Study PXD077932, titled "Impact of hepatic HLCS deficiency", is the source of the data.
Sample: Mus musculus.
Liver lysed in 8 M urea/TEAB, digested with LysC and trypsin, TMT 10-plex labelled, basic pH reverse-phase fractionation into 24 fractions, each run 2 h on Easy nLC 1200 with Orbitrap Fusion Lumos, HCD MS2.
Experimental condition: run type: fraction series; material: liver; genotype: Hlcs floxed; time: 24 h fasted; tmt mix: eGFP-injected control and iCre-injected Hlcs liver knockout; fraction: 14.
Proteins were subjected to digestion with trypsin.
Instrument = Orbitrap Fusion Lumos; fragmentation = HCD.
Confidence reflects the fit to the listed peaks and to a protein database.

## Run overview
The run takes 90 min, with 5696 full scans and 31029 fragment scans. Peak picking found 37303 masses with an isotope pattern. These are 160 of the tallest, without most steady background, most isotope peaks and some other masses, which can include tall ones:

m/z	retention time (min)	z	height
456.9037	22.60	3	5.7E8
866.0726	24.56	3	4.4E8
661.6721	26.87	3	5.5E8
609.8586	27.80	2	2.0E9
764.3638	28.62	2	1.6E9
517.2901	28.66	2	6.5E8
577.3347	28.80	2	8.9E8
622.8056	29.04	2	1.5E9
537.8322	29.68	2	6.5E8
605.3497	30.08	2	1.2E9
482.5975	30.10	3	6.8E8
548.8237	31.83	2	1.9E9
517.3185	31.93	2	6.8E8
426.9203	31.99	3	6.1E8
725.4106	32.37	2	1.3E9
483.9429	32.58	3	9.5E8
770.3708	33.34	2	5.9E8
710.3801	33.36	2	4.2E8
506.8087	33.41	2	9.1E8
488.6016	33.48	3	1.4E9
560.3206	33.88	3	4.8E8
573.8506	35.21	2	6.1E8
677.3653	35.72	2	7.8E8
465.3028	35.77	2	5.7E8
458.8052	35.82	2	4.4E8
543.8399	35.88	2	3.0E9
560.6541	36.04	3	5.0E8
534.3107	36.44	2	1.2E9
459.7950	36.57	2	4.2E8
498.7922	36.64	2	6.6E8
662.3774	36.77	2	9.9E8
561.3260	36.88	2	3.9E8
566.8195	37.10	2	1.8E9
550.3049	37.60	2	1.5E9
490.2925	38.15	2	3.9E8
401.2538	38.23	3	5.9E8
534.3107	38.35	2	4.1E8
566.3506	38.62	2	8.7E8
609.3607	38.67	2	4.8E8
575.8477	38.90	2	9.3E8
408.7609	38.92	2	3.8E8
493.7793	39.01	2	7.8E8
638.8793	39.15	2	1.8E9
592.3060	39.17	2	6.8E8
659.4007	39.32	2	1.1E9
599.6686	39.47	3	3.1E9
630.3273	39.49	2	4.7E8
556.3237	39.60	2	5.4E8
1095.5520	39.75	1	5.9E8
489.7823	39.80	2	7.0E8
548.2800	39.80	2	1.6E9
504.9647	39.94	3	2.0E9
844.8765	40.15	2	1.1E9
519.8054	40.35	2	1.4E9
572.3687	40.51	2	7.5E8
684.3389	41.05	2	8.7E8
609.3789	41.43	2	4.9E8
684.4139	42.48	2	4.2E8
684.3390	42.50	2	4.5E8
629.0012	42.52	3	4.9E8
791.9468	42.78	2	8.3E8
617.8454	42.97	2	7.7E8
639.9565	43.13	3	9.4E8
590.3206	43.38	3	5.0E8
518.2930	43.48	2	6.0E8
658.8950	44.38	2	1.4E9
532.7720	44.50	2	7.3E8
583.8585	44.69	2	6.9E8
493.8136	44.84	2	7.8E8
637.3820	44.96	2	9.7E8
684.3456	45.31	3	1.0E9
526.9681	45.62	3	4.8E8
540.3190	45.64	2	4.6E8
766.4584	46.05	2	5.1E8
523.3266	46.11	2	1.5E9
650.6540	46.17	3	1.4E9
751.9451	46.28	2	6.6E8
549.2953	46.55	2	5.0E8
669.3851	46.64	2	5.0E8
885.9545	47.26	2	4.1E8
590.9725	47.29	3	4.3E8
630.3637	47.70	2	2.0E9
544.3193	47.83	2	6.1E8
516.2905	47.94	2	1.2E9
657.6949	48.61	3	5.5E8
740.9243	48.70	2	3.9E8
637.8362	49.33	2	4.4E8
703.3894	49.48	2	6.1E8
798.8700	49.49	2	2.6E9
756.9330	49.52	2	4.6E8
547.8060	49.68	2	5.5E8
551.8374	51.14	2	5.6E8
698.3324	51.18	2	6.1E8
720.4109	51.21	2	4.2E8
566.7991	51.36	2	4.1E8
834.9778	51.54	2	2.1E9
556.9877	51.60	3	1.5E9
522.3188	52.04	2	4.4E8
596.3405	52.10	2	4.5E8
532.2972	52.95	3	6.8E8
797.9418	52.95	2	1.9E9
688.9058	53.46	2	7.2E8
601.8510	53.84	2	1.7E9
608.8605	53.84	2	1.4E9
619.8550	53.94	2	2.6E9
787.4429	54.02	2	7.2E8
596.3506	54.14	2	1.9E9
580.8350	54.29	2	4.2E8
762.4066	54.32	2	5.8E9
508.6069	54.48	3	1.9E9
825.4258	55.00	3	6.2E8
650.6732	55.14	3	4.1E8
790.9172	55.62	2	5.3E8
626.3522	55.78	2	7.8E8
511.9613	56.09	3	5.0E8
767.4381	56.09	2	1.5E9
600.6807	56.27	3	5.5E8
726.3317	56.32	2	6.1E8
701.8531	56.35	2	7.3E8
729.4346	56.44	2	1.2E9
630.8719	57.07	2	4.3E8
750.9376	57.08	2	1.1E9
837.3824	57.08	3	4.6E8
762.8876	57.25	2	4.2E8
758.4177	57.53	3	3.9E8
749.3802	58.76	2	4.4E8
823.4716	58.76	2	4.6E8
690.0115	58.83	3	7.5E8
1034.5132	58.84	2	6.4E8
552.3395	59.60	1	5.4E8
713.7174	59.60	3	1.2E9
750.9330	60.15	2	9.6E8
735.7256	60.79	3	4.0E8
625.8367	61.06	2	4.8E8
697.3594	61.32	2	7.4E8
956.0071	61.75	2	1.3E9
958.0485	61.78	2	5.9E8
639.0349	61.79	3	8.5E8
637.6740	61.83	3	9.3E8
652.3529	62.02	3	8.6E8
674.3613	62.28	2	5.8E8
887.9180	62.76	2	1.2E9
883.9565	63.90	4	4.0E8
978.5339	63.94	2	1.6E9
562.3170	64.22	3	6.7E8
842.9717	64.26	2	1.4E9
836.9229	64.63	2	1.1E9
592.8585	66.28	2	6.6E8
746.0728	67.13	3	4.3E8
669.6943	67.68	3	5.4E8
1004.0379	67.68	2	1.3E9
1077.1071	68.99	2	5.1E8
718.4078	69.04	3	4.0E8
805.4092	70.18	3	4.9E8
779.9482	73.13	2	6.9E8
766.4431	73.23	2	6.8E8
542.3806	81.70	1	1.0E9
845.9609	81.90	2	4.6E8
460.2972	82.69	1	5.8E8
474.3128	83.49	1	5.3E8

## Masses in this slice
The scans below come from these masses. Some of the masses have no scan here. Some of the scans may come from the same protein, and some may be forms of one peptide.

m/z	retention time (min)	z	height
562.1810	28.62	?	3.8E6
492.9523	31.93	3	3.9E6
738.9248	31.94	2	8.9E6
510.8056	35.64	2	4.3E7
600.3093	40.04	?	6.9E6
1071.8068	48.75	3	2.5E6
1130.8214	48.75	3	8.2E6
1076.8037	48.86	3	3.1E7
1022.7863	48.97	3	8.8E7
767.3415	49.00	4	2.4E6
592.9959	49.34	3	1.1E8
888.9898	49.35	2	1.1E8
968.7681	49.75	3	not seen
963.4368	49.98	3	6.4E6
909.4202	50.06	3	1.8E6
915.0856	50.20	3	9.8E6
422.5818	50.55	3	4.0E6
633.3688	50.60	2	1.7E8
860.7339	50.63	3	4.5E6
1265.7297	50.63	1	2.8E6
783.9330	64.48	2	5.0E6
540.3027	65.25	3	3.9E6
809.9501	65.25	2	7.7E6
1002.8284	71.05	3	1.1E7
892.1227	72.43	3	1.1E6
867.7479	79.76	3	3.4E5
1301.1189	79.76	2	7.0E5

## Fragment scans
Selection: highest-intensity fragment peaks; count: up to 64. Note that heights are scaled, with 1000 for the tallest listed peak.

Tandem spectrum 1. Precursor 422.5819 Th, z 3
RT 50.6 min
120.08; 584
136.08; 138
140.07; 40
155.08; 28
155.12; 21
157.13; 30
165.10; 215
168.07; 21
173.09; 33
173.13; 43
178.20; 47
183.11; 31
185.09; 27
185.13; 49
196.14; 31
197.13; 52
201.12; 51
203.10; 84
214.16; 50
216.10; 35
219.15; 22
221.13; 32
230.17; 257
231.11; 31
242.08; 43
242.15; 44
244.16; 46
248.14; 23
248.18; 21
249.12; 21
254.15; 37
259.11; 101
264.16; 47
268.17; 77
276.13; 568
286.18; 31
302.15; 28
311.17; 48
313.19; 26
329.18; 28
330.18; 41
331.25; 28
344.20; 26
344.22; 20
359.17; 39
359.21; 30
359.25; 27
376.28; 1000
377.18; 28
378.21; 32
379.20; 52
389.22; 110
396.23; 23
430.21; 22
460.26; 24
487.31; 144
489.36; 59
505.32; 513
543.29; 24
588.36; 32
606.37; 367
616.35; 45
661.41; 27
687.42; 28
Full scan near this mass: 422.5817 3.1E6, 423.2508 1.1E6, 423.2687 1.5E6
Assignment: FQIATVTEK(tmt)
Chance of being right: 99%
Protein: Proteasome subunit beta type-4 (Psmb4, P99026)
Annotated peaks: imm F = 120.08, internal-AT-H2O = 155.08, internal-IA-CO = 157.13, internal-AT = 173.09, internal-TV-CO = 173.13, internal-TV-H2O = 183.11, internal-IA = 185.13, internal-TV = 201.12, internal-QI-CO = 214.16, tag ion = 230.17, internal-QI = 242.15, y2-H2O++ = 244.16, a2 = 248.14, b2-NH3 = 259.11, internal-IAT-H2O = 268.17, b2 = 276.13, internal-IAT = 286.18, internal-QIA = 313.19, y4-H2O++ = 344.22, y1-NH3 = 359.25, y1 = 376.28, b3 = 389.22, b4 = 460.26, y2-H2O = 487.31, y2 = 505.32, b5-H2O = 543.29, y3-H2O = 588.36, y3 = 606.37, y4-H2O = 687.42

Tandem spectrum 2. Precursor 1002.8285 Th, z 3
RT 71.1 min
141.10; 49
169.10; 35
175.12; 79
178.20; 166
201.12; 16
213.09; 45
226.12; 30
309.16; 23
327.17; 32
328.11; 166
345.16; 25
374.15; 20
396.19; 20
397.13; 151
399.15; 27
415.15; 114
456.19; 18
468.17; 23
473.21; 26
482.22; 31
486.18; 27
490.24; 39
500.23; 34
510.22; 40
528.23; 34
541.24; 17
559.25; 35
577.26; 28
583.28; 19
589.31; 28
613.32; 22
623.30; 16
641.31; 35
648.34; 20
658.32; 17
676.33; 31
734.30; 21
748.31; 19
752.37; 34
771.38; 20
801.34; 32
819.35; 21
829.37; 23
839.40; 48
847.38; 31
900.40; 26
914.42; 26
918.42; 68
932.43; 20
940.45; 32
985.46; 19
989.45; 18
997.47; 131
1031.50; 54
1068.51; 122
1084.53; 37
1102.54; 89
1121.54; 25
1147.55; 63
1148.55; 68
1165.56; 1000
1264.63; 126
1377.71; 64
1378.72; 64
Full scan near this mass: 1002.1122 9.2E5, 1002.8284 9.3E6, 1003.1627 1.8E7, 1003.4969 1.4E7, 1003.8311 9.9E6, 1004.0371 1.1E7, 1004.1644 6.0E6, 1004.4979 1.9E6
Assignment: VTMGGQC(cam)IALAPDDSLLVPAGTSYVWER
Chance of being right: 99%
Protein: 3-hydroxyanthranilate 3,4-dioxygenase (Haao, Q78JT3)
Annotated peaks: internal-AP-CO = 141.10, internal-AP = 169.10, y1 = 175.12, b2 = 201.12, internal-PD = 213.09, internal-PAG = 226.12, internal-PAGT = 327.17, internal-PDD = 328.11, internal-C(cam)IA = 345.16, internal-MGGQ = 374.15, internal-APDD = 399.15, internal-PDDS = 415.15, y3-NH3 = 473.21, y3 = 490.24, internal-PDDSL = 528.23, internal-PAGTSY = 577.26, y10++ = 583.28, y4 = 589.31, internal-PDDSLL = 641.31, b7 = 734.30, y5 = 752.37, b8-H2O = 829.37, y6 = 839.40, b8 = 847.38, b9-H2O = 900.40, b9 = 918.42, y7 = 940.45, y8 = 997.47, b10 = 1031.50, y9 = 1068.51, b11-H2O = 1084.53, b11 = 1102.54, y10-H2O = 1147.55, y10-H2O M+1 = 1148.55, y10 = 1165.56, y11 = 1264.63, y12 = 1377.71, y12 M+1 = 1378.72

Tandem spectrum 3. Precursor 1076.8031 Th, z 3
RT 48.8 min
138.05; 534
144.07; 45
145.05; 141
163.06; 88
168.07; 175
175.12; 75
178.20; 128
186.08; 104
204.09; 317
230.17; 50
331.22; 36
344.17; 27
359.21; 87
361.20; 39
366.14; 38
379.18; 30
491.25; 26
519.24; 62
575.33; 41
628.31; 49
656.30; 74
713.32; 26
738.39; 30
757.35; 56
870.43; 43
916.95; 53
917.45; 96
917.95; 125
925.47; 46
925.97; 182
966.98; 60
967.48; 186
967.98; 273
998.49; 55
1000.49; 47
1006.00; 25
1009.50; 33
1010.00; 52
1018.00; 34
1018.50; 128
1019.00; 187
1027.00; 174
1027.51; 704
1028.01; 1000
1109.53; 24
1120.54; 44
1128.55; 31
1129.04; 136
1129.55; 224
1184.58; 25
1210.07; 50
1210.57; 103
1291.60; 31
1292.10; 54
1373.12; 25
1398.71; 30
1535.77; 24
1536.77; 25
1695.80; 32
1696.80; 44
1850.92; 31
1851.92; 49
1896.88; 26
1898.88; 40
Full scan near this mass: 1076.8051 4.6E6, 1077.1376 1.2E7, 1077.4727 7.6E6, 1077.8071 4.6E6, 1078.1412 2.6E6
Assignment: (tmt)-EC(cam)HTIQN(HexNAc2Hex6)YTLWR
Chance of being right: 90%
Protein: Cathepsin Z (Ctsz, Q9WUU7)
Annotated peaks: HexNAc fragment oxonium = 138.05, HexNAc fragment oxonium = 144.07, HexNAc-2H2O oxonium = 168.07, y1 = 175.12, HexNAc-H2O oxonium = 186.08, HexNAc oxonium = 204.09, tag ion = 230.17, a1 = 331.22, y2-NH3 = 344.17, b1 = 359.21, y2 = 361.20, HexHexNAc oxonium = 366.14, b4++ = 379.18, a2 = 491.25, b2 = 519.24, y4 = 575.33, a3 = 628.31, b3 = 656.30, y5 = 738.39, b4 = 757.35, b5 = 870.43, Y0++ = 925.47, b6 = 998.49, Y1++ = 1027.00, Y2++ = 1128.55

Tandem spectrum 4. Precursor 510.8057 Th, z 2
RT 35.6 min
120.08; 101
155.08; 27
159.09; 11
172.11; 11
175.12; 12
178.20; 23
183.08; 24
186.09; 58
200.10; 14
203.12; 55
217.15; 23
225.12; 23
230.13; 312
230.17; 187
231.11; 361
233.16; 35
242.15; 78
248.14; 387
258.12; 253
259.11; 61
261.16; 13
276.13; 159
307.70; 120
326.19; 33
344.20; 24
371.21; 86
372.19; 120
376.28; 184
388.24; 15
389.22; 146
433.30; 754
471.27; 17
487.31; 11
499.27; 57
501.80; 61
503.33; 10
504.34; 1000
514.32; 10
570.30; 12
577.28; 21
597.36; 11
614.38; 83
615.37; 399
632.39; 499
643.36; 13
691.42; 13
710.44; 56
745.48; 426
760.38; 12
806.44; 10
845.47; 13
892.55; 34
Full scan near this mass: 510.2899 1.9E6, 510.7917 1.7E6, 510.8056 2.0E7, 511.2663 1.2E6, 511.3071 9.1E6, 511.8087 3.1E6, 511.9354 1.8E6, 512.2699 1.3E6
Assignment: QFLQAGK(tmt)
Chance of being right: 99%
Protein: Biliverdin reductase A (Blvra, Q9CY64)
Annotated peaks: imm F = 120.08, internal-QA-CO = 172.11, internal-QA = 200.10, tag ion = 230.17, internal-FL-CO = 233.16, internal-LQ = 242.15, a2 = 248.14, b2-H2O = 258.12, b2-NH3 = 259.11, internal-FL = 261.16, b2 = 276.13, b3-H2O = 371.21, b3-NH3 = 372.19, y1 = 376.28, b3 = 389.22, y2 = 433.30, y3-NH3 = 487.31, b4-H2O = 499.27, precursor-H2O++ = 501.80, y3 = 504.34, b5-H2O = 570.30, y4-H2O = 614.38, y4-NH3 = 615.37, y4 = 632.39, y5 = 745.48, y6 = 892.55

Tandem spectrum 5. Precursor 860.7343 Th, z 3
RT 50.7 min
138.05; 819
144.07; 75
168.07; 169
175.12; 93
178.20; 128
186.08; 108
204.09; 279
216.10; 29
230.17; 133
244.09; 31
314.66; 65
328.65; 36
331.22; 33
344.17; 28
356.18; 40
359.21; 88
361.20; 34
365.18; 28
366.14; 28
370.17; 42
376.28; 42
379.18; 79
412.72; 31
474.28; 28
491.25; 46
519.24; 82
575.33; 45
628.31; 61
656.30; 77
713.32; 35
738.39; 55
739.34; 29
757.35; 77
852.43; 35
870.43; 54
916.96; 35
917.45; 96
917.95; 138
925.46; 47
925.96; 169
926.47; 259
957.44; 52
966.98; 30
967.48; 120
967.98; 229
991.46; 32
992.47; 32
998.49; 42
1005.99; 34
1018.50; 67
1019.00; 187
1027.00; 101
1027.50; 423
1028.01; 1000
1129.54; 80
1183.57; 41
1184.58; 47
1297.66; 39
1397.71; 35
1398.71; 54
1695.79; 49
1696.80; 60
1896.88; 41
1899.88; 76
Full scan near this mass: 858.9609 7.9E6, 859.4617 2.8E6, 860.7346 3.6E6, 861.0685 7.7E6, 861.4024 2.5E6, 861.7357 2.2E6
Assignment: (tmt)-EC(cam)HTIQN(HexNAc2Hex2)YTLWR
Chance of being right: 90%
Protein: Cathepsin Z (Ctsz, Q9WUU7)
Annotated peaks: HexNAc fragment oxonium = 138.05, HexNAc fragment oxonium = 144.07, HexNAc-2H2O oxonium = 168.07, y1 = 175.12, HexNAc-H2O oxonium = 186.08, HexNAc oxonium = 204.09, tag ion = 230.17, b3++ = 328.65, a1 = 331.22, y2-NH3 = 344.17, b1 = 359.21, y2 = 361.20, HexHexNAc oxonium = 366.14, b4-H2O++ = 370.17, b4++ = 379.18, y3 = 474.28, a2 = 491.25, b2 = 519.24, y4 = 575.33, a3 = 628.31, b3 = 656.30, y5 = 738.39, b4-H2O = 739.34, b4 = 757.35, y6 = 852.43, b5 = 870.43, Y0++ = 925.46, b6 = 998.49, Y1++ = 1027.00

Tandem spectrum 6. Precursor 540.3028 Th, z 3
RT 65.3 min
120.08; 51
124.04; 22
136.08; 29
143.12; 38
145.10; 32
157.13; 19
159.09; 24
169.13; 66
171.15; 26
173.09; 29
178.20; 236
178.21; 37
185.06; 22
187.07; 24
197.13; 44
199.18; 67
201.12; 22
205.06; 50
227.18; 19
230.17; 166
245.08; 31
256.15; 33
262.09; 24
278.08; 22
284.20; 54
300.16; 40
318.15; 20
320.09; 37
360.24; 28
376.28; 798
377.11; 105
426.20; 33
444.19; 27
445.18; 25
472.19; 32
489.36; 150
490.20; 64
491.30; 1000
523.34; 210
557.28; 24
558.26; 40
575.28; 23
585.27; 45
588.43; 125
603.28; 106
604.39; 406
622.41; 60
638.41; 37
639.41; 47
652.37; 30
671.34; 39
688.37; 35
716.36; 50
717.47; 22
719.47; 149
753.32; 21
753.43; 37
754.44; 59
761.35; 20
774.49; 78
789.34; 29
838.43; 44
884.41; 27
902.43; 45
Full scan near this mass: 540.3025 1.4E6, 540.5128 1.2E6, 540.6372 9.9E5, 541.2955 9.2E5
Assignment: LLGM(ox)GDIEGLIDK(tmt)
Chance of being right: 99%
Protein: Signal recognition particle subunit SRP54 (Srp54, P14576)
Annotated peaks: internal-EG = 187.07, a2 = 199.18, internal-GM(ox) = 205.06, b2 = 227.18, tag ion = 230.17, internal-GM(ox)G = 262.09, b3 = 284.20, internal-IEG = 300.16, internal-LGM(ox) = 318.15, internal-M(ox)GD = 320.09, y1 = 376.28, internal-GM(ox)GD = 377.11, y2 = 491.30, a6 = 575.28, b6-H2O = 585.27, b6 = 603.28, y3 = 604.39, b7-CH4SO = 652.37, a7 = 688.37, b7 = 716.36, y4 = 717.47, y5 = 774.49, b9-CH4SO = 838.43, b9-H2O = 884.41, b9 = 902.43

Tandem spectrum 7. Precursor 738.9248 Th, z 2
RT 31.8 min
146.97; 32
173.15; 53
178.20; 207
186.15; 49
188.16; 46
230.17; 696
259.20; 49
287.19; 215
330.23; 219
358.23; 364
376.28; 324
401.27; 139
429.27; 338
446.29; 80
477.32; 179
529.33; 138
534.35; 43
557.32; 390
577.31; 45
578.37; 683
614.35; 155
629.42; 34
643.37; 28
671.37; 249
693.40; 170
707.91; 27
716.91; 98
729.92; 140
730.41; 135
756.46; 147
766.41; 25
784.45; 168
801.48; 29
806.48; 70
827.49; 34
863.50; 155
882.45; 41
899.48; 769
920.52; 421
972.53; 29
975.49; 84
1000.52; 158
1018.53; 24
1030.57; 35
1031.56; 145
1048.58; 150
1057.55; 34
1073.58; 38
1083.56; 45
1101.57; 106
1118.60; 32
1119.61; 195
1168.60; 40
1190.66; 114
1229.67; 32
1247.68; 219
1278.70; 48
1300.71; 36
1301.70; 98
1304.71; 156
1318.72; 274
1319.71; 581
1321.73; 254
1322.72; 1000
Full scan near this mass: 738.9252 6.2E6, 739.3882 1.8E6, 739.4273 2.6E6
Assignment: (tmt)-GAAQGGLDTTK(tmt)
Chance of being right: 99%
Protein: Perilipin-4 (Plin4, O88492)
Annotated peaks: tag ion = 230.17, a1 = 259.20, b1 = 287.19, a2 = 330.23, b2 = 358.23, y1 = 376.28, a3 = 401.27, b3 = 429.27, y2 = 477.32, a4 = 529.33, b4 = 557.32, y3 = 578.37, b5 = 614.35, a6 = 643.37, b6 = 671.37, y4 = 693.40, precursor-H2O++ = 729.92, precursor-NH3++ = 730.41, a7 = 756.46, b7 = 784.45, y5 = 806.48, y6 = 863.50, b8-NH3 = 882.45, b8 = 899.48, y7 = 920.52, a9 = 972.53, b9 = 1000.52, y8-H2O = 1030.57, y8-NH3 = 1031.56, y8 = 1048.58, a10 = 1073.58, b10-H2O = 1083.56, b10 = 1101.57, y9 = 1119.61, y10 = 1190.66

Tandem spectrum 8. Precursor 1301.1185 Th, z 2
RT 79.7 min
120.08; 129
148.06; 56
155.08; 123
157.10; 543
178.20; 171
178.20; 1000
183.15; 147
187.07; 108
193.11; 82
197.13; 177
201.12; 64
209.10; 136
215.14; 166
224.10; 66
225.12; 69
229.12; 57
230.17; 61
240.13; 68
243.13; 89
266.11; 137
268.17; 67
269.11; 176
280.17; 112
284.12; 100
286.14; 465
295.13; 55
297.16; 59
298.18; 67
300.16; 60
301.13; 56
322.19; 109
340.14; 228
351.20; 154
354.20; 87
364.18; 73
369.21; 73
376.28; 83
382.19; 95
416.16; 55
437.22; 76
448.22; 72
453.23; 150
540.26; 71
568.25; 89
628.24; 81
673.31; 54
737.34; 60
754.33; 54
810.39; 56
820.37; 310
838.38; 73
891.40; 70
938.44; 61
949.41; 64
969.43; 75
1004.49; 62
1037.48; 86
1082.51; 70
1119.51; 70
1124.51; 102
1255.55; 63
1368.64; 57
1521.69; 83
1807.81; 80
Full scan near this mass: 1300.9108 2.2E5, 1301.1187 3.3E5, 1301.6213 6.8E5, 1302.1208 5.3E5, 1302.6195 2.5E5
Assignment: GVEIEGPLSAQTNWDIAHMISGFE
Chance of being right: 90%
Protein: Proteasome subunit beta type-4 (Psmb4, P99026)
Annotated peaks: imm F = 120.08, y1 = 148.06, b2 = 157.10, internal-EGP-H2O = 266.11, internal-GPL = 268.17, internal-PLS-H2O = 280.17, internal-EGP = 284.12, b3 = 286.14, y2 = 295.13, internal-PLS = 298.18, internal-IEG = 300.16, internal-IAH = 322.19, internal-AHM = 340.14, internal-PLSA = 369.21, internal-HMI = 382.19, internal-NWD = 416.16, internal-DIAH = 437.22, internal-IAHM = 453.23, y7 = 820.37, y8 = 891.40, y9 = 1004.49, y19++ = 1037.48, y10 = 1119.51

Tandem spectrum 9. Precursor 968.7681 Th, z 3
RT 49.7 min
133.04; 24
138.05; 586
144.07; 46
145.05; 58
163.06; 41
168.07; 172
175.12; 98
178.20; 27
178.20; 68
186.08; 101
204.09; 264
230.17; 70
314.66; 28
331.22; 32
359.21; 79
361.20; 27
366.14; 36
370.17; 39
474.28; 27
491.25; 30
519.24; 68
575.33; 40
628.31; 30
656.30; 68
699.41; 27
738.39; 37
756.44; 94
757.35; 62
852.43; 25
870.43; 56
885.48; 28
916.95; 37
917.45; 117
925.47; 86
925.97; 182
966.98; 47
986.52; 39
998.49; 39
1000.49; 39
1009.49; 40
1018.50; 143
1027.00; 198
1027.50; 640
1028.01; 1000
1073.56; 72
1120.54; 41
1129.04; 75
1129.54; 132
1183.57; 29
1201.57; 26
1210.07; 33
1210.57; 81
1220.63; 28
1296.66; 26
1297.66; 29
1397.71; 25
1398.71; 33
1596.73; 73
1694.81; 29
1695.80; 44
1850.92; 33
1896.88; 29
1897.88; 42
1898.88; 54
Assignment: (tmt)-EC(cam)HTIQN(HexNAc2Hex4)YTLWR
Chance of being right: 90%
Protein: Cathepsin Z (Ctsz, Q9WUU7)
Annotated peaks: imm C(cam) = 133.04, HexNAc fragment oxonium = 138.05, HexNAc fragment oxonium = 144.07, HexNAc-2H2O oxonium = 168.07, y1 = 175.12, HexNAc-H2O oxonium = 186.08, HexNAc oxonium = 204.09, tag ion = 230.17, a1 = 331.22, b1 = 359.21, y2 = 361.20, HexHexNAc oxonium = 366.14, b4-H2O++ = 370.17, y3 = 474.28, a2 = 491.25, b2 = 519.24, y4 = 575.33, a3 = 628.31, b3 = 656.30, y5 = 738.39, b4 = 757.35, b5 = 870.43, Y0++ = 925.47, Y0++ M+1 = 925.97, b6 = 998.49, Y1++ = 1027.00

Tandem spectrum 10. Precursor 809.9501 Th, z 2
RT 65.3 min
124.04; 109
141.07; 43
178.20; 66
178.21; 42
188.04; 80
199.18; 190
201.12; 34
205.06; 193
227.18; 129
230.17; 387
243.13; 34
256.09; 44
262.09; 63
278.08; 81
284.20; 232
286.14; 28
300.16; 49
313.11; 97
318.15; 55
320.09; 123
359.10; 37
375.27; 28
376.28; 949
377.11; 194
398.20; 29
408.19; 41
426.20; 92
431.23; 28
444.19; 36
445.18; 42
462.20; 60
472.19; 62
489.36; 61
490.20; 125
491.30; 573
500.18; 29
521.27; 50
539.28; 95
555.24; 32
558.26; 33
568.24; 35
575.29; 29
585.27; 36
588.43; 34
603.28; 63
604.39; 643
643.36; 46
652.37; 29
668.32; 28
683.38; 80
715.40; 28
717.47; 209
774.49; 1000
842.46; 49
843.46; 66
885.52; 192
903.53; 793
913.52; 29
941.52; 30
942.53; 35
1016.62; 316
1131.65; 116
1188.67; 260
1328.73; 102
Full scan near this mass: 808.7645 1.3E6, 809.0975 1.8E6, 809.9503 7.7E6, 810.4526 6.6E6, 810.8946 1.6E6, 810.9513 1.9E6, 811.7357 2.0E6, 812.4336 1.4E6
The same neutral mass as scan 6, in a different charge state and at about the same time. The peaks in common include scan 6's b2, b3, b6, y1, y2, y3, y4 and y5.
Assignment: LLGM(ox)GDIEGLIDK(tmt)
Chance of being right: 99%
Protein: Signal recognition particle subunit SRP54 (Srp54, P14576)
Annotated peaks: a2 = 199.18, internal-GM(ox) = 205.06, b2 = 227.18, tag ion = 230.17, internal-IE = 243.13, internal-GM(ox)G = 262.09, b3 = 284.20, internal-GDI = 286.14, internal-IEG = 300.16, internal-LGM(ox) = 318.15, internal-M(ox)GD = 320.09, y1 = 376.28, internal-GM(ox)GD = 377.11, b4 = 431.23, y2 = 491.30, b6-CH4SO = 539.28, a6 = 575.29, b6-H2O = 585.27, b6 = 603.28, y3 = 604.39, b7-CH4SO = 652.37, y4 = 717.47, y5 = 774.49, y6-H2O = 885.52, y6 = 903.53, y7 = 1016.62, y8 = 1131.65, y9 = 1188.67, y11-CH4SO = 1328.73

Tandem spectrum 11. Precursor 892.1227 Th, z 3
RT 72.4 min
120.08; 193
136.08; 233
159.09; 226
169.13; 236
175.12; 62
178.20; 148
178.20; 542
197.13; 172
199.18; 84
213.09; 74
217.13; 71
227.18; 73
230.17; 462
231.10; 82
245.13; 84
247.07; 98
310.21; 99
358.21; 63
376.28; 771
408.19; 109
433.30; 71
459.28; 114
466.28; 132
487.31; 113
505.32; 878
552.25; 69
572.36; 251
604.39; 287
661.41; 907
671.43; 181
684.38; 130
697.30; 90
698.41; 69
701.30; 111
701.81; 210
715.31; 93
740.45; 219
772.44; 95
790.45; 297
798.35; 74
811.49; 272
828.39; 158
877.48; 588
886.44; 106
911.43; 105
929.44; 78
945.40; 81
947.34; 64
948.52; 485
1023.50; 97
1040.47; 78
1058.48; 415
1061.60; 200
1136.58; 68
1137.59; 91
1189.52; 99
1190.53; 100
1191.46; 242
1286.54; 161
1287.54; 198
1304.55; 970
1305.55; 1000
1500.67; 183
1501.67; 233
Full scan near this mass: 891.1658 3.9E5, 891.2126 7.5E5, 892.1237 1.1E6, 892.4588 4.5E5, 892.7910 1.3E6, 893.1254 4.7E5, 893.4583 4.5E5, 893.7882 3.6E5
Assignment: IPFYGSYTEMDPVIIASEGVEK(tmt)
Chance of being right: 98%
Protein: Signal recognition particle subunit SRP54 (Srp54, P14576)
Annotated peaks: imm F = 120.08, imm Y = 136.08, internal-PV-CO = 169.13, internal-PV = 197.13, internal-II-CO = 199.18, internal-DP = 213.09, internal-PF-CO = 217.13, internal-II = 227.18, tag ion = 230.17, internal-TE = 231.10, internal-PF = 245.13, internal-MD = 247.07, internal-PVI = 310.21, b3 = 358.21, y1 = 376.28, internal-PFY = 408.19, y2-H2O = 487.31, y2 = 505.32, internal-PFYGS = 552.25, y3 = 604.39, y4 = 661.41, internal-PFYGSY = 715.31, y5-H2O = 772.44, y5 = 790.45, b7 = 828.39, y6 = 877.48, precursor-NH3+++ = 886.44, b8-H2O = 911.43, b8 = 929.44, y7 = 948.52, b9-H2O = 1040.47, b9 = 1058.48, y8 = 1061.60, b10 = 1189.52, b10 M+1 = 1190.53, b11-H2O = 1286.54, b11-H2O M+1 = 1287.54, b11 = 1304.55, b11 M+1 = 1305.55, b13 = 1500.67, b13 M+1 = 1501.67

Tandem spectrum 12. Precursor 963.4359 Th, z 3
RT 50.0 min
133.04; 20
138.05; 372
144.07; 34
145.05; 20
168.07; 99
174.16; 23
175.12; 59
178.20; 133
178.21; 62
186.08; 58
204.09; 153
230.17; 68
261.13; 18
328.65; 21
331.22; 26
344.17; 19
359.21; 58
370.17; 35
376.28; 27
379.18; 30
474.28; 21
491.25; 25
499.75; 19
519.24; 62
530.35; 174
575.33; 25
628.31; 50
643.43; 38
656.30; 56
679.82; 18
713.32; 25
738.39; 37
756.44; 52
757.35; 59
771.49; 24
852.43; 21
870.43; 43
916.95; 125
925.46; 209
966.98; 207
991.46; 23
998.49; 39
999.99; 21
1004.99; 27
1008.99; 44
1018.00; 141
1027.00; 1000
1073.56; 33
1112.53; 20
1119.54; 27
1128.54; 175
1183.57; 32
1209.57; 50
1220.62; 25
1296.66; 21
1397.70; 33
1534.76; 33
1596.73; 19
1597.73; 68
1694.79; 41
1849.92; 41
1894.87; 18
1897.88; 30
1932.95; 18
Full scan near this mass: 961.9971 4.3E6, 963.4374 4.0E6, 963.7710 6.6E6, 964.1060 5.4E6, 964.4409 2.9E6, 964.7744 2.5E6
Assignment: (tmt)-EC(cam)HTIQNYTLWR carrying about 1038 Da of N-glycan of unsettled composition
Chance of being right: 90%
Protein: Cathepsin Z (Ctsz, Q9WUU7)
Annotated peaks: imm C(cam) = 133.04, HexNAc fragment oxonium = 138.05, HexNAc fragment oxonium = 144.07, HexNAc-2H2O oxonium = 168.07, y1 = 175.12, HexNAc-H2O oxonium = 186.08, HexNAc oxonium = 204.09, tag ion = 230.17, b3++ = 328.65, a1 = 331.22, y2-NH3 = 344.17, b1 = 359.21, b4-H2O++ = 370.17, b4++ = 379.18, y3 = 474.28, a2 = 491.25, b6++ = 499.75, b2 = 519.24, y4 = 575.33, a3 = 628.31, b3 = 656.30, b9-H2O++ = 679.82, y5 = 738.39, b4 = 757.35, b5 = 870.43, Y0++ = 925.46, b6 = 998.49, Y1++ = 1027.00, b7 = 1112.53, Y2++ = 1128.54, Y3++ = 1209.57, Y0 = 1849.92

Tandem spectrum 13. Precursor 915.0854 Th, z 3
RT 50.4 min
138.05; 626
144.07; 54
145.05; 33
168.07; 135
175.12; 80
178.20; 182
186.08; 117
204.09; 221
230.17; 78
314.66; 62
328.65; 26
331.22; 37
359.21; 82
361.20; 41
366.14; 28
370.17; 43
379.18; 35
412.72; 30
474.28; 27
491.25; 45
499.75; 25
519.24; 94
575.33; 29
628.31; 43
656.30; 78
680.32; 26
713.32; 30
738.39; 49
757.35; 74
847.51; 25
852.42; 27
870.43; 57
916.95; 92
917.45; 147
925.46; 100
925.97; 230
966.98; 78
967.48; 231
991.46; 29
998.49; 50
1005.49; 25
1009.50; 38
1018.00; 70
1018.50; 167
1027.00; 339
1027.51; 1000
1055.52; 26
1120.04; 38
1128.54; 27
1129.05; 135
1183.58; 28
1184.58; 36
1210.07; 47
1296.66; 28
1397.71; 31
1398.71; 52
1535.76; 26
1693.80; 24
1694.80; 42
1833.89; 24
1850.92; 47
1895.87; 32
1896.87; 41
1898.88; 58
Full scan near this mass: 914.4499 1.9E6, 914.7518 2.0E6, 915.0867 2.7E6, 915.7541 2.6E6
Assignment: (tmt)-EC(cam)HTIQN(HexNAc2Hex3)YTLWR selected as M+1
Chance of being right: 90%
Protein: Cathepsin Z (Ctsz, Q9WUU7)
Annotated peaks: HexNAc fragment oxonium = 138.05, HexNAc fragment oxonium = 144.07, HexNAc-2H2O oxonium = 168.07, y1 = 175.12, HexNAc-H2O oxonium = 186.08, HexNAc oxonium = 204.09, tag ion = 230.17, b3++ = 328.65, a1 = 331.22, b1 = 359.21, y2 = 361.20, HexHexNAc oxonium = 366.14, b4-H2O++ = 370.17, b4++ = 379.18, y3 = 474.28, a2 = 491.25, b6++ = 499.75, b2 = 519.24, y4 = 575.33, a3 = 628.31, b3 = 656.30, b9-NH3++ = 680.32, y5 = 738.39, b4 = 757.35, b5 = 870.43, Y0++ = 925.46, Y0++ M+1 = 925.97, b6 = 998.49, Y1++ = 1027.00, Y1++ M+1 = 1027.51, Y2++ = 1128.54, Y2++ M+1 = 1129.05

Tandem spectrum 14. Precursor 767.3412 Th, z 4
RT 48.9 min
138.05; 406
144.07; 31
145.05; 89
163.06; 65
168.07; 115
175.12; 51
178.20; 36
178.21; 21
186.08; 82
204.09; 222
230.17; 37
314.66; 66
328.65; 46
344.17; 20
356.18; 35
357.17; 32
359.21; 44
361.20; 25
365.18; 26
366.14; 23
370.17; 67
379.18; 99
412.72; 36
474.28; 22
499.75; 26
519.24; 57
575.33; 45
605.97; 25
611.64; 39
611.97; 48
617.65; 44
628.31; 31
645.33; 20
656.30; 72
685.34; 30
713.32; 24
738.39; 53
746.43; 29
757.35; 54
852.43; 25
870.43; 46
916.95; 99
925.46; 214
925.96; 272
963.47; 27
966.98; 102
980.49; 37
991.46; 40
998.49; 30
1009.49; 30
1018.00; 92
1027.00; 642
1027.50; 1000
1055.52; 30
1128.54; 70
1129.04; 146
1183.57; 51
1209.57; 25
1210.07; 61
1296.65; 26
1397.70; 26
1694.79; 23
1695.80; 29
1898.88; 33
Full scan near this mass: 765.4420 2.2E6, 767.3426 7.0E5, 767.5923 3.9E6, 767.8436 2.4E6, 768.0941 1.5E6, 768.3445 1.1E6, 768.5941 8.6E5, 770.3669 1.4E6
Assignment: (tmt)-EC(cam)HTIQN(HexNAc2Hex5)YTLWR
Chance of being right: 90%
Protein: Cathepsin Z (Ctsz, Q9WUU7)
Annotated peaks: HexNAc fragment oxonium = 138.05, HexNAc fragment oxonium = 144.07, HexNAc-2H2O oxonium = 168.07, y1 = 175.12, HexNAc-H2O oxonium = 186.08, HexNAc oxonium = 204.09, tag ion = 230.17, b3++ = 328.65, y2-NH3 = 344.17, b1 = 359.21, y2 = 361.20, HexHexNAc oxonium = 366.14, b4-H2O++ = 370.17, b4++ = 379.18, y3 = 474.28, b6++ = 499.75, b2 = 519.24, y4 = 575.33, a3 = 628.31, b3 = 656.30, y5 = 738.39, b4 = 757.35, y6 = 852.43, b5 = 870.43, Y0++ = 925.46, Y0++ M+1 = 925.96, y7-NH3 = 963.47, y7 = 980.49, b6 = 998.49, Y1++ = 1027.00, Y1++ M+1 = 1027.50, Y2++ = 1128.54, Y2++ M+1 = 1129.04, Y3++ = 1209.57, Y3++ M+1 = 1210.07

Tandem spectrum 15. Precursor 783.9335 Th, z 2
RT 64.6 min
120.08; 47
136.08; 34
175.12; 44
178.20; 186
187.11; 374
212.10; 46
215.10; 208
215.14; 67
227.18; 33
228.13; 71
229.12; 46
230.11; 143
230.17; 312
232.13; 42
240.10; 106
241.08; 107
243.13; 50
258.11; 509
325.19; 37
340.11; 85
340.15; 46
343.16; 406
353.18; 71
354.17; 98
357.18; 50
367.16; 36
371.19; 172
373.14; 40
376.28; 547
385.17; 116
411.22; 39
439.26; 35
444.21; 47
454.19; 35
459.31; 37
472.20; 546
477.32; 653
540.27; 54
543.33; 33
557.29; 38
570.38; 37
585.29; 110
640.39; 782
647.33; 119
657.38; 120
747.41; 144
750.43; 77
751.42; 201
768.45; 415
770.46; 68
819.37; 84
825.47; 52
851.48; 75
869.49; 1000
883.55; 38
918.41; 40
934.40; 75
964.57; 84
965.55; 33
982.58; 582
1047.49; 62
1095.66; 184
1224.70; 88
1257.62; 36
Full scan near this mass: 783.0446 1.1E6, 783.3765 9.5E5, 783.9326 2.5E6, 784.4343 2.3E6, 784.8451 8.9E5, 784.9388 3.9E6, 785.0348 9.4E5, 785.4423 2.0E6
Assignment: DVQELLTQYTK(tmt)
Chance of being right: 99%
Protein: Signal recognition particle subunit SRP54 (Srp54, P14576)
Annotated peaks: imm Y = 136.08, a2 = 187.11, internal-TQ-H2O = 212.10, b2 = 215.10, internal-LT = 215.14, internal-LL = 227.18, internal-VQ = 228.13, internal-TQ = 230.11, tag ion = 230.17, internal-QE-H2O = 240.10, internal-EL = 243.13, internal-QE = 258.11, b3 = 343.16, internal-QEL-H2O = 353.18, internal-VQE = 357.18, internal-QEL = 371.19, y1 = 376.28, a4 = 444.21, b4-H2O = 454.19, y2-H2O = 459.31, b4 = 472.20, y2 = 477.32, a5 = 557.29, b5 = 585.29, y3 = 640.39, y4-H2O = 750.43, y4-NH3 = 751.42, y4 = 768.45, y5-H2O = 851.48, y5 = 869.49, y6-H2O = 964.57, y6-NH3 = 965.55, y6 = 982.58, y7 = 1095.66, y8 = 1224.70

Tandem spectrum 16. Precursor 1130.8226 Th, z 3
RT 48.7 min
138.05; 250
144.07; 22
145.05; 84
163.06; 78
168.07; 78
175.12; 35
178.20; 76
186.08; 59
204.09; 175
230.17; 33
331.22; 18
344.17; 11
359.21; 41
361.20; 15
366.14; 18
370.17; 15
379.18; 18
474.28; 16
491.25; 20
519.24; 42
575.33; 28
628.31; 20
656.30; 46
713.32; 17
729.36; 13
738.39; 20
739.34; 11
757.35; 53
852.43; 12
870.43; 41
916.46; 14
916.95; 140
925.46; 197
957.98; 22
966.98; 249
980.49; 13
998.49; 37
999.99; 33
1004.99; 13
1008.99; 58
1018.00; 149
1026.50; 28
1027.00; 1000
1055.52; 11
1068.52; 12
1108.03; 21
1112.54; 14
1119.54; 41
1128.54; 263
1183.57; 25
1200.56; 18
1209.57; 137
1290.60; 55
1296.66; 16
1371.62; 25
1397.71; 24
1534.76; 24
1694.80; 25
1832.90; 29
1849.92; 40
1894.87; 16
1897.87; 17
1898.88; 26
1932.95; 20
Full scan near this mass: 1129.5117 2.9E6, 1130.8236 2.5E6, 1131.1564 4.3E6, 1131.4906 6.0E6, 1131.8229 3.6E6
Assignment: (tmt)-EC(cam)HTIQN(HexNAc2Hex7)YTLWR
Chance of being right: 90%
Protein: Cathepsin Z (Ctsz, Q9WUU7)
Annotated peaks: HexNAc fragment oxonium = 138.05, HexNAc fragment oxonium = 144.07, HexNAc-2H2O oxonium = 168.07, y1 = 175.12, HexNAc-H2O oxonium = 186.08, HexNAc oxonium = 204.09, tag ion = 230.17, a1 = 331.22, y2-NH3 = 344.17, b1 = 359.21, y2 = 361.20, HexHexNAc oxonium = 366.14, b4-H2O++ = 370.17, b4++ = 379.18, y3 = 474.28, a2 = 491.25, b2 = 519.24, y4 = 575.33, a3 = 628.31, b3 = 656.30, a4 = 729.36, y5 = 738.39, b4-H2O = 739.34, b4 = 757.35, b5 = 870.43, Y0++ = 925.46, y7 = 980.49, b6 = 998.49, Y1++ = 1027.00, b7 = 1112.54, Y2++ = 1128.54, Y3++ = 1209.57, Y4++ = 1290.60, Y5++ = 1371.62, Y0 = 1849.92

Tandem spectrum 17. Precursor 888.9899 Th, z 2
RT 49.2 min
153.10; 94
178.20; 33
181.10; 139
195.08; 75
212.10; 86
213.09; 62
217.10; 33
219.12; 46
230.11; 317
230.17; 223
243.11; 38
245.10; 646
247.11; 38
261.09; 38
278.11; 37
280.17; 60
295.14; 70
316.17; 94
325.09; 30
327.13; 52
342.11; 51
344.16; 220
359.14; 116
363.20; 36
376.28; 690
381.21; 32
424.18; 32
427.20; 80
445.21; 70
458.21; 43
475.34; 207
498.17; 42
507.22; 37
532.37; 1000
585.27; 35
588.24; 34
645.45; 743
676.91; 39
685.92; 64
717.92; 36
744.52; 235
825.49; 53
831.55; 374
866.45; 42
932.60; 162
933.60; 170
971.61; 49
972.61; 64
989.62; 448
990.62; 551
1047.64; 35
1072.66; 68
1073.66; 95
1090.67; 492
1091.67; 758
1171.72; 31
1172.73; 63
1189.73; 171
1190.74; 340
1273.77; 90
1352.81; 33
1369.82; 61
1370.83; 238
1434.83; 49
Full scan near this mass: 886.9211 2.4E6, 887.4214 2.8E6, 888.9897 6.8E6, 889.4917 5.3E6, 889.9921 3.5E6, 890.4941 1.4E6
Assignment: TQNPM(ox)VTGTSVLGVK(tmt)
Chance of being right: 98%
Protein: Proteasome subunit beta type-4 (Psmb4, P99026)
Annotated peaks: b2-H2O = 212.10, b2-NH3 = 213.09, internal-PM(ox)-CO = 217.10, internal-M(ox)V-CO = 219.12, b2 = 230.11, tag ion = 230.17, internal-QN = 243.11, internal-PM(ox) = 245.10, internal-M(ox)V = 247.11, b3-NH3 = 327.13, internal-PM(ox)V = 344.16, internal-NPM(ox) = 359.14, y1 = 376.28, b4-NH3 = 424.18, internal-PM(ox)VT = 445.21, internal-NPM(ox)V = 458.21, y2 = 475.34, y3 = 532.37, b5 = 588.24, y4 = 645.45, y5 = 744.52, y6 = 831.55, y7 = 932.60, y7 M+1 = 933.60, y8-H2O = 971.61, y8 = 989.62, y8 M+1 = 990.62, y9-H2O = 1072.66, y9 = 1090.67, y10-H2O = 1171.72, y10 = 1189.73, y12-CH4SO = 1369.82

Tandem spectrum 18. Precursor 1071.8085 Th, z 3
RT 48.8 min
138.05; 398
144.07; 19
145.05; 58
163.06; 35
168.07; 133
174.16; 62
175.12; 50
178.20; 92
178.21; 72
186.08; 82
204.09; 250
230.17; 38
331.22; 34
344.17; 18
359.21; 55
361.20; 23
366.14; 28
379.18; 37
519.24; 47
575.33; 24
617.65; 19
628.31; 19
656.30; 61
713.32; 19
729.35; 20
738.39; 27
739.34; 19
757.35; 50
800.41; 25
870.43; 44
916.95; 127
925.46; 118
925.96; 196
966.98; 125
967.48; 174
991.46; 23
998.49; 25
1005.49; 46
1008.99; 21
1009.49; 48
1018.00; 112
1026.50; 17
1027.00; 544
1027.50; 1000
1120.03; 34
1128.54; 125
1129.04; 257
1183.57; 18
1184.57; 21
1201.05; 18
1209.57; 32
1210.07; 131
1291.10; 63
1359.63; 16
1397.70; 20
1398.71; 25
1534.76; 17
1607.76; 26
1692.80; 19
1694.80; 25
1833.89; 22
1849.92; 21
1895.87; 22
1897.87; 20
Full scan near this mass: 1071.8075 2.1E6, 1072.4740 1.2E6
Assignment: (tmt)-EC(cam)HTIQNYTLWR carrying about 1362 Da of N-glycan of unsettled composition, taking the precursor as the M+1 isotope peak
Chance of being right: 90%
Protein: Cathepsin Z (Ctsz, Q9WUU7)
Annotated peaks: HexNAc fragment oxonium = 138.05, HexNAc fragment oxonium = 144.07, HexNAc-2H2O oxonium = 168.07, y1 = 175.12, HexNAc-H2O oxonium = 186.08, HexNAc oxonium = 204.09, tag ion = 230.17, a1 = 331.22, y2-NH3 = 344.17, b1 = 359.21, y2 = 361.20, HexHexNAc oxonium = 366.14, b4++ = 379.18, b2 = 519.24, y4 = 575.33, a3 = 628.31, b3 = 656.30, a4 = 729.35, y5 = 738.39, b4-H2O = 739.34, b4 = 757.35, b5 = 870.43, Y0++ = 925.46, Y0++ M+1 = 925.96, b6 = 998.49, Y1++ = 1027.00, Y1++ M+1 = 1027.50, Y2++ = 1128.54, Y2++ M+1 = 1129.04, Y3++ = 1209.57, b9-NH3 = 1359.63, Y0 = 1849.92

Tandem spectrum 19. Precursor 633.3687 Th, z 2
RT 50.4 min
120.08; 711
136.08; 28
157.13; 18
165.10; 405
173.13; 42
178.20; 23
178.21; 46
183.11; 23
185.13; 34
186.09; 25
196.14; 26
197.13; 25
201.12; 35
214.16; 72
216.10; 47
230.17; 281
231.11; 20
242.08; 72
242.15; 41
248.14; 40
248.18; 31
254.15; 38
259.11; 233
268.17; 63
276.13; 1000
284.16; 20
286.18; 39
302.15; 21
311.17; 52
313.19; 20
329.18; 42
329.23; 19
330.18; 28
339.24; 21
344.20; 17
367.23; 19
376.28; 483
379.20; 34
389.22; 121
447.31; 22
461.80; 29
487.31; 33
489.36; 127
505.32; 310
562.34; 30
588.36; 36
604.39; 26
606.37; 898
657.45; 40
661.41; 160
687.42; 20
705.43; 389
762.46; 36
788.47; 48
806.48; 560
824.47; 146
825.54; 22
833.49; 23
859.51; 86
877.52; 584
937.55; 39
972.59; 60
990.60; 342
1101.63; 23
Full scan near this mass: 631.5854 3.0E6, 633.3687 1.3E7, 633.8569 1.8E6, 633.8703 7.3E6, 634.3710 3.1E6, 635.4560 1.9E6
Same neutral mass as scan 1, in a different charge state and at about the same time. Recurring here: that scan's b2, b3, y1, y2 and y3.
Assignment: FQIATVTEK(tmt)
Chance of being right: 99%
Protein: Proteasome subunit beta type-4 (Psmb4, P99026)
Annotated peaks: imm F = 120.08, internal-IA-CO = 157.13, internal-TV-CO = 173.13, internal-TV-H2O = 183.11, internal-IA = 185.13, internal-TV = 201.12, internal-QI-CO = 214.16, tag ion = 230.17, internal-QI = 242.15, a2 = 248.14, b2-NH3 = 259.11, internal-IAT-H2O = 268.17, b2 = 276.13, internal-IAT = 286.18, internal-QIA = 313.19, y1 = 376.28, b3 = 389.22, y2-H2O = 487.31, y2 = 505.32, y3-H2O = 588.36, y3 = 606.37, y4-H2O = 687.42, y4 = 705.43, y5-H2O = 788.47, y5 = 806.48, y6-H2O = 859.51, y6 = 877.52, y7-H2O = 972.59, y7 = 990.60, y8-NH3 = 1101.63

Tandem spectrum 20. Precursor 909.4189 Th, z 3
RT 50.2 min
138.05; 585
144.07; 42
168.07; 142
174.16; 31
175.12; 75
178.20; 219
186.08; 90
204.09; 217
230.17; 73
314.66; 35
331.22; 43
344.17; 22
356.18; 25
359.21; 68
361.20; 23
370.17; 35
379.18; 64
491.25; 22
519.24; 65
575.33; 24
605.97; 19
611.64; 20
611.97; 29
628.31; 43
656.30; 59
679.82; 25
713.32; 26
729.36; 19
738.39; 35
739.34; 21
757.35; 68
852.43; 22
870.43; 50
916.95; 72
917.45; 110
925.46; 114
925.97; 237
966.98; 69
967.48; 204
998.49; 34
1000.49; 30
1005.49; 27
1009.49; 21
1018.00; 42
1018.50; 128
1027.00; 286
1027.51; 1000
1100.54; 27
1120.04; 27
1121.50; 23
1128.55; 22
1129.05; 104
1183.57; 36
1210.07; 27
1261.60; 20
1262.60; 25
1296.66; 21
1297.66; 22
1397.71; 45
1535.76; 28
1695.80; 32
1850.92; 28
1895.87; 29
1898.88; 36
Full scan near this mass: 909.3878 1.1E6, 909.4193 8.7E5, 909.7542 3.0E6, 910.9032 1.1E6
Assignment: (tmt)-EC(cam)HTIQNYTLWR plus an N-glycan near 876 Da; its composition is open
Chance of being right: 90%
Protein: Cathepsin Z (Ctsz, Q9WUU7)
Annotated peaks: HexNAc fragment oxonium = 138.05, HexNAc fragment oxonium = 144.07, HexNAc-2H2O oxonium = 168.07, y1 = 175.12, HexNAc-H2O oxonium = 186.08, HexNAc oxonium = 204.09, tag ion = 230.17, a1 = 331.22, y2-NH3 = 344.17, b1 = 359.21, y2 = 361.20, b4-H2O++ = 370.17, b4++ = 379.18, a2 = 491.25, b2 = 519.24, y4 = 575.33, a3 = 628.31, b3 = 656.30, b9-H2O++ = 679.82, a4 = 729.36, y5 = 738.39, b4-H2O = 739.34, b4 = 757.35, y6 = 852.43, b5 = 870.43, Y0++ = 925.46, Y0++ M+1 = 925.97, b6 = 998.49, Y1++ = 1027.00, Y2++ = 1128.55

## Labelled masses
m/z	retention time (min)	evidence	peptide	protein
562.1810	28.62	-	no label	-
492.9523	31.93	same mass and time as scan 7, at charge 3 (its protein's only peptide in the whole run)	(tmt)-GAAQGGLDTTK(tmt)	Plin4 (rests on one peptide)
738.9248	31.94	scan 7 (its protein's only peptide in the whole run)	(tmt)-GAAQGGLDTTK(tmt)	Plin4 (rests on one peptide)
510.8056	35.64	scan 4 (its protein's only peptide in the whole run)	QFLQAGK(tmt)	Blvra (rests on one peptide)
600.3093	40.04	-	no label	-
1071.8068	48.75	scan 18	(tmt)-EC(cam)HTIQNYTLWR carrying about 1362 Da of N-glycan of unsettled composition, taking the precursor as the M+1 isotope peak	Ctsz
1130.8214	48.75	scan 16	(tmt)-EC(cam)HTIQN(HexNAc2Hex7)YTLWR	Ctsz
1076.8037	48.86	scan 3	(tmt)-EC(cam)HTIQN(HexNAc2Hex6)YTLWR	Ctsz
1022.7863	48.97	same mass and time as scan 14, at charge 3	(tmt)-EC(cam)HTIQN(HexNAc2Hex5)YTLWR	Ctsz
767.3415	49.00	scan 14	(tmt)-EC(cam)HTIQN(HexNAc2Hex5)YTLWR	Ctsz
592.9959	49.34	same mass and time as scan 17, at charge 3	TQNPM(ox)VTGTSVLGVK(tmt)	Psmb4
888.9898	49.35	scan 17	TQNPM(ox)VTGTSVLGVK(tmt)	Psmb4
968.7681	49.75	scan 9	(tmt)-EC(cam)HTIQN(HexNAc2Hex4)YTLWR	Ctsz
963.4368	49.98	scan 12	(tmt)-EC(cam)HTIQNYTLWR, glycosylated (about 1038 Da of glycan, composition uncertain)	Ctsz
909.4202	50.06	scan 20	(tmt)-EC(cam)HTIQNYTLWR carrying about 876 Da of N-glycan of unsettled composition	Ctsz
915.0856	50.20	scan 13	(tmt)-EC(cam)HTIQN(HexNAc2Hex3)YTLWR selected as M+1	Ctsz
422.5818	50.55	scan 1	FQIATVTEK(tmt)	Psmb4
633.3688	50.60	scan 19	FQIATVTEK(tmt)	Psmb4
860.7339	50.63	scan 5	(tmt)-EC(cam)HTIQN(HexNAc2Hex2)YTLWR	Ctsz
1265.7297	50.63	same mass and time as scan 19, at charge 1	FQIATVTEK(tmt)	Psmb4
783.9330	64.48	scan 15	DVQELLTQYTK(tmt)	Srp54
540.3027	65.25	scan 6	LLGM(ox)GDIEGLIDK(tmt)	Srp54
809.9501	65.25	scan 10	LLGM(ox)GDIEGLIDK(tmt)	Srp54
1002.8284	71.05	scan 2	VTMGGQC(cam)IALAPDDSLLVPAGTSYVWER	Haao
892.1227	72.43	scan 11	IPFYGSYTEMDPVIIASEGVEK(tmt)	Srp54
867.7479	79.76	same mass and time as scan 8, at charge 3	GVEIEGPLSAQTNWDIAHMISGFE	Psmb4
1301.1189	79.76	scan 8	GVEIEGPLSAQTNWDIAHMISGFE	Psmb4

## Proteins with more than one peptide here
- Scans 1, 8, 17 and 19: 3 peptides of Proteasome subunit beta type-4 (Psmb4, P99026). These scans cover residues 46-60 and 232-264 of its 264 residues.
- Scans 6, 10, 11 and 15: 3 peptides of Signal recognition particle subunit SRP54 (Srp54, P14576). These scans cover residues 157-178, 294-306 and 416-426 of its 504 residues.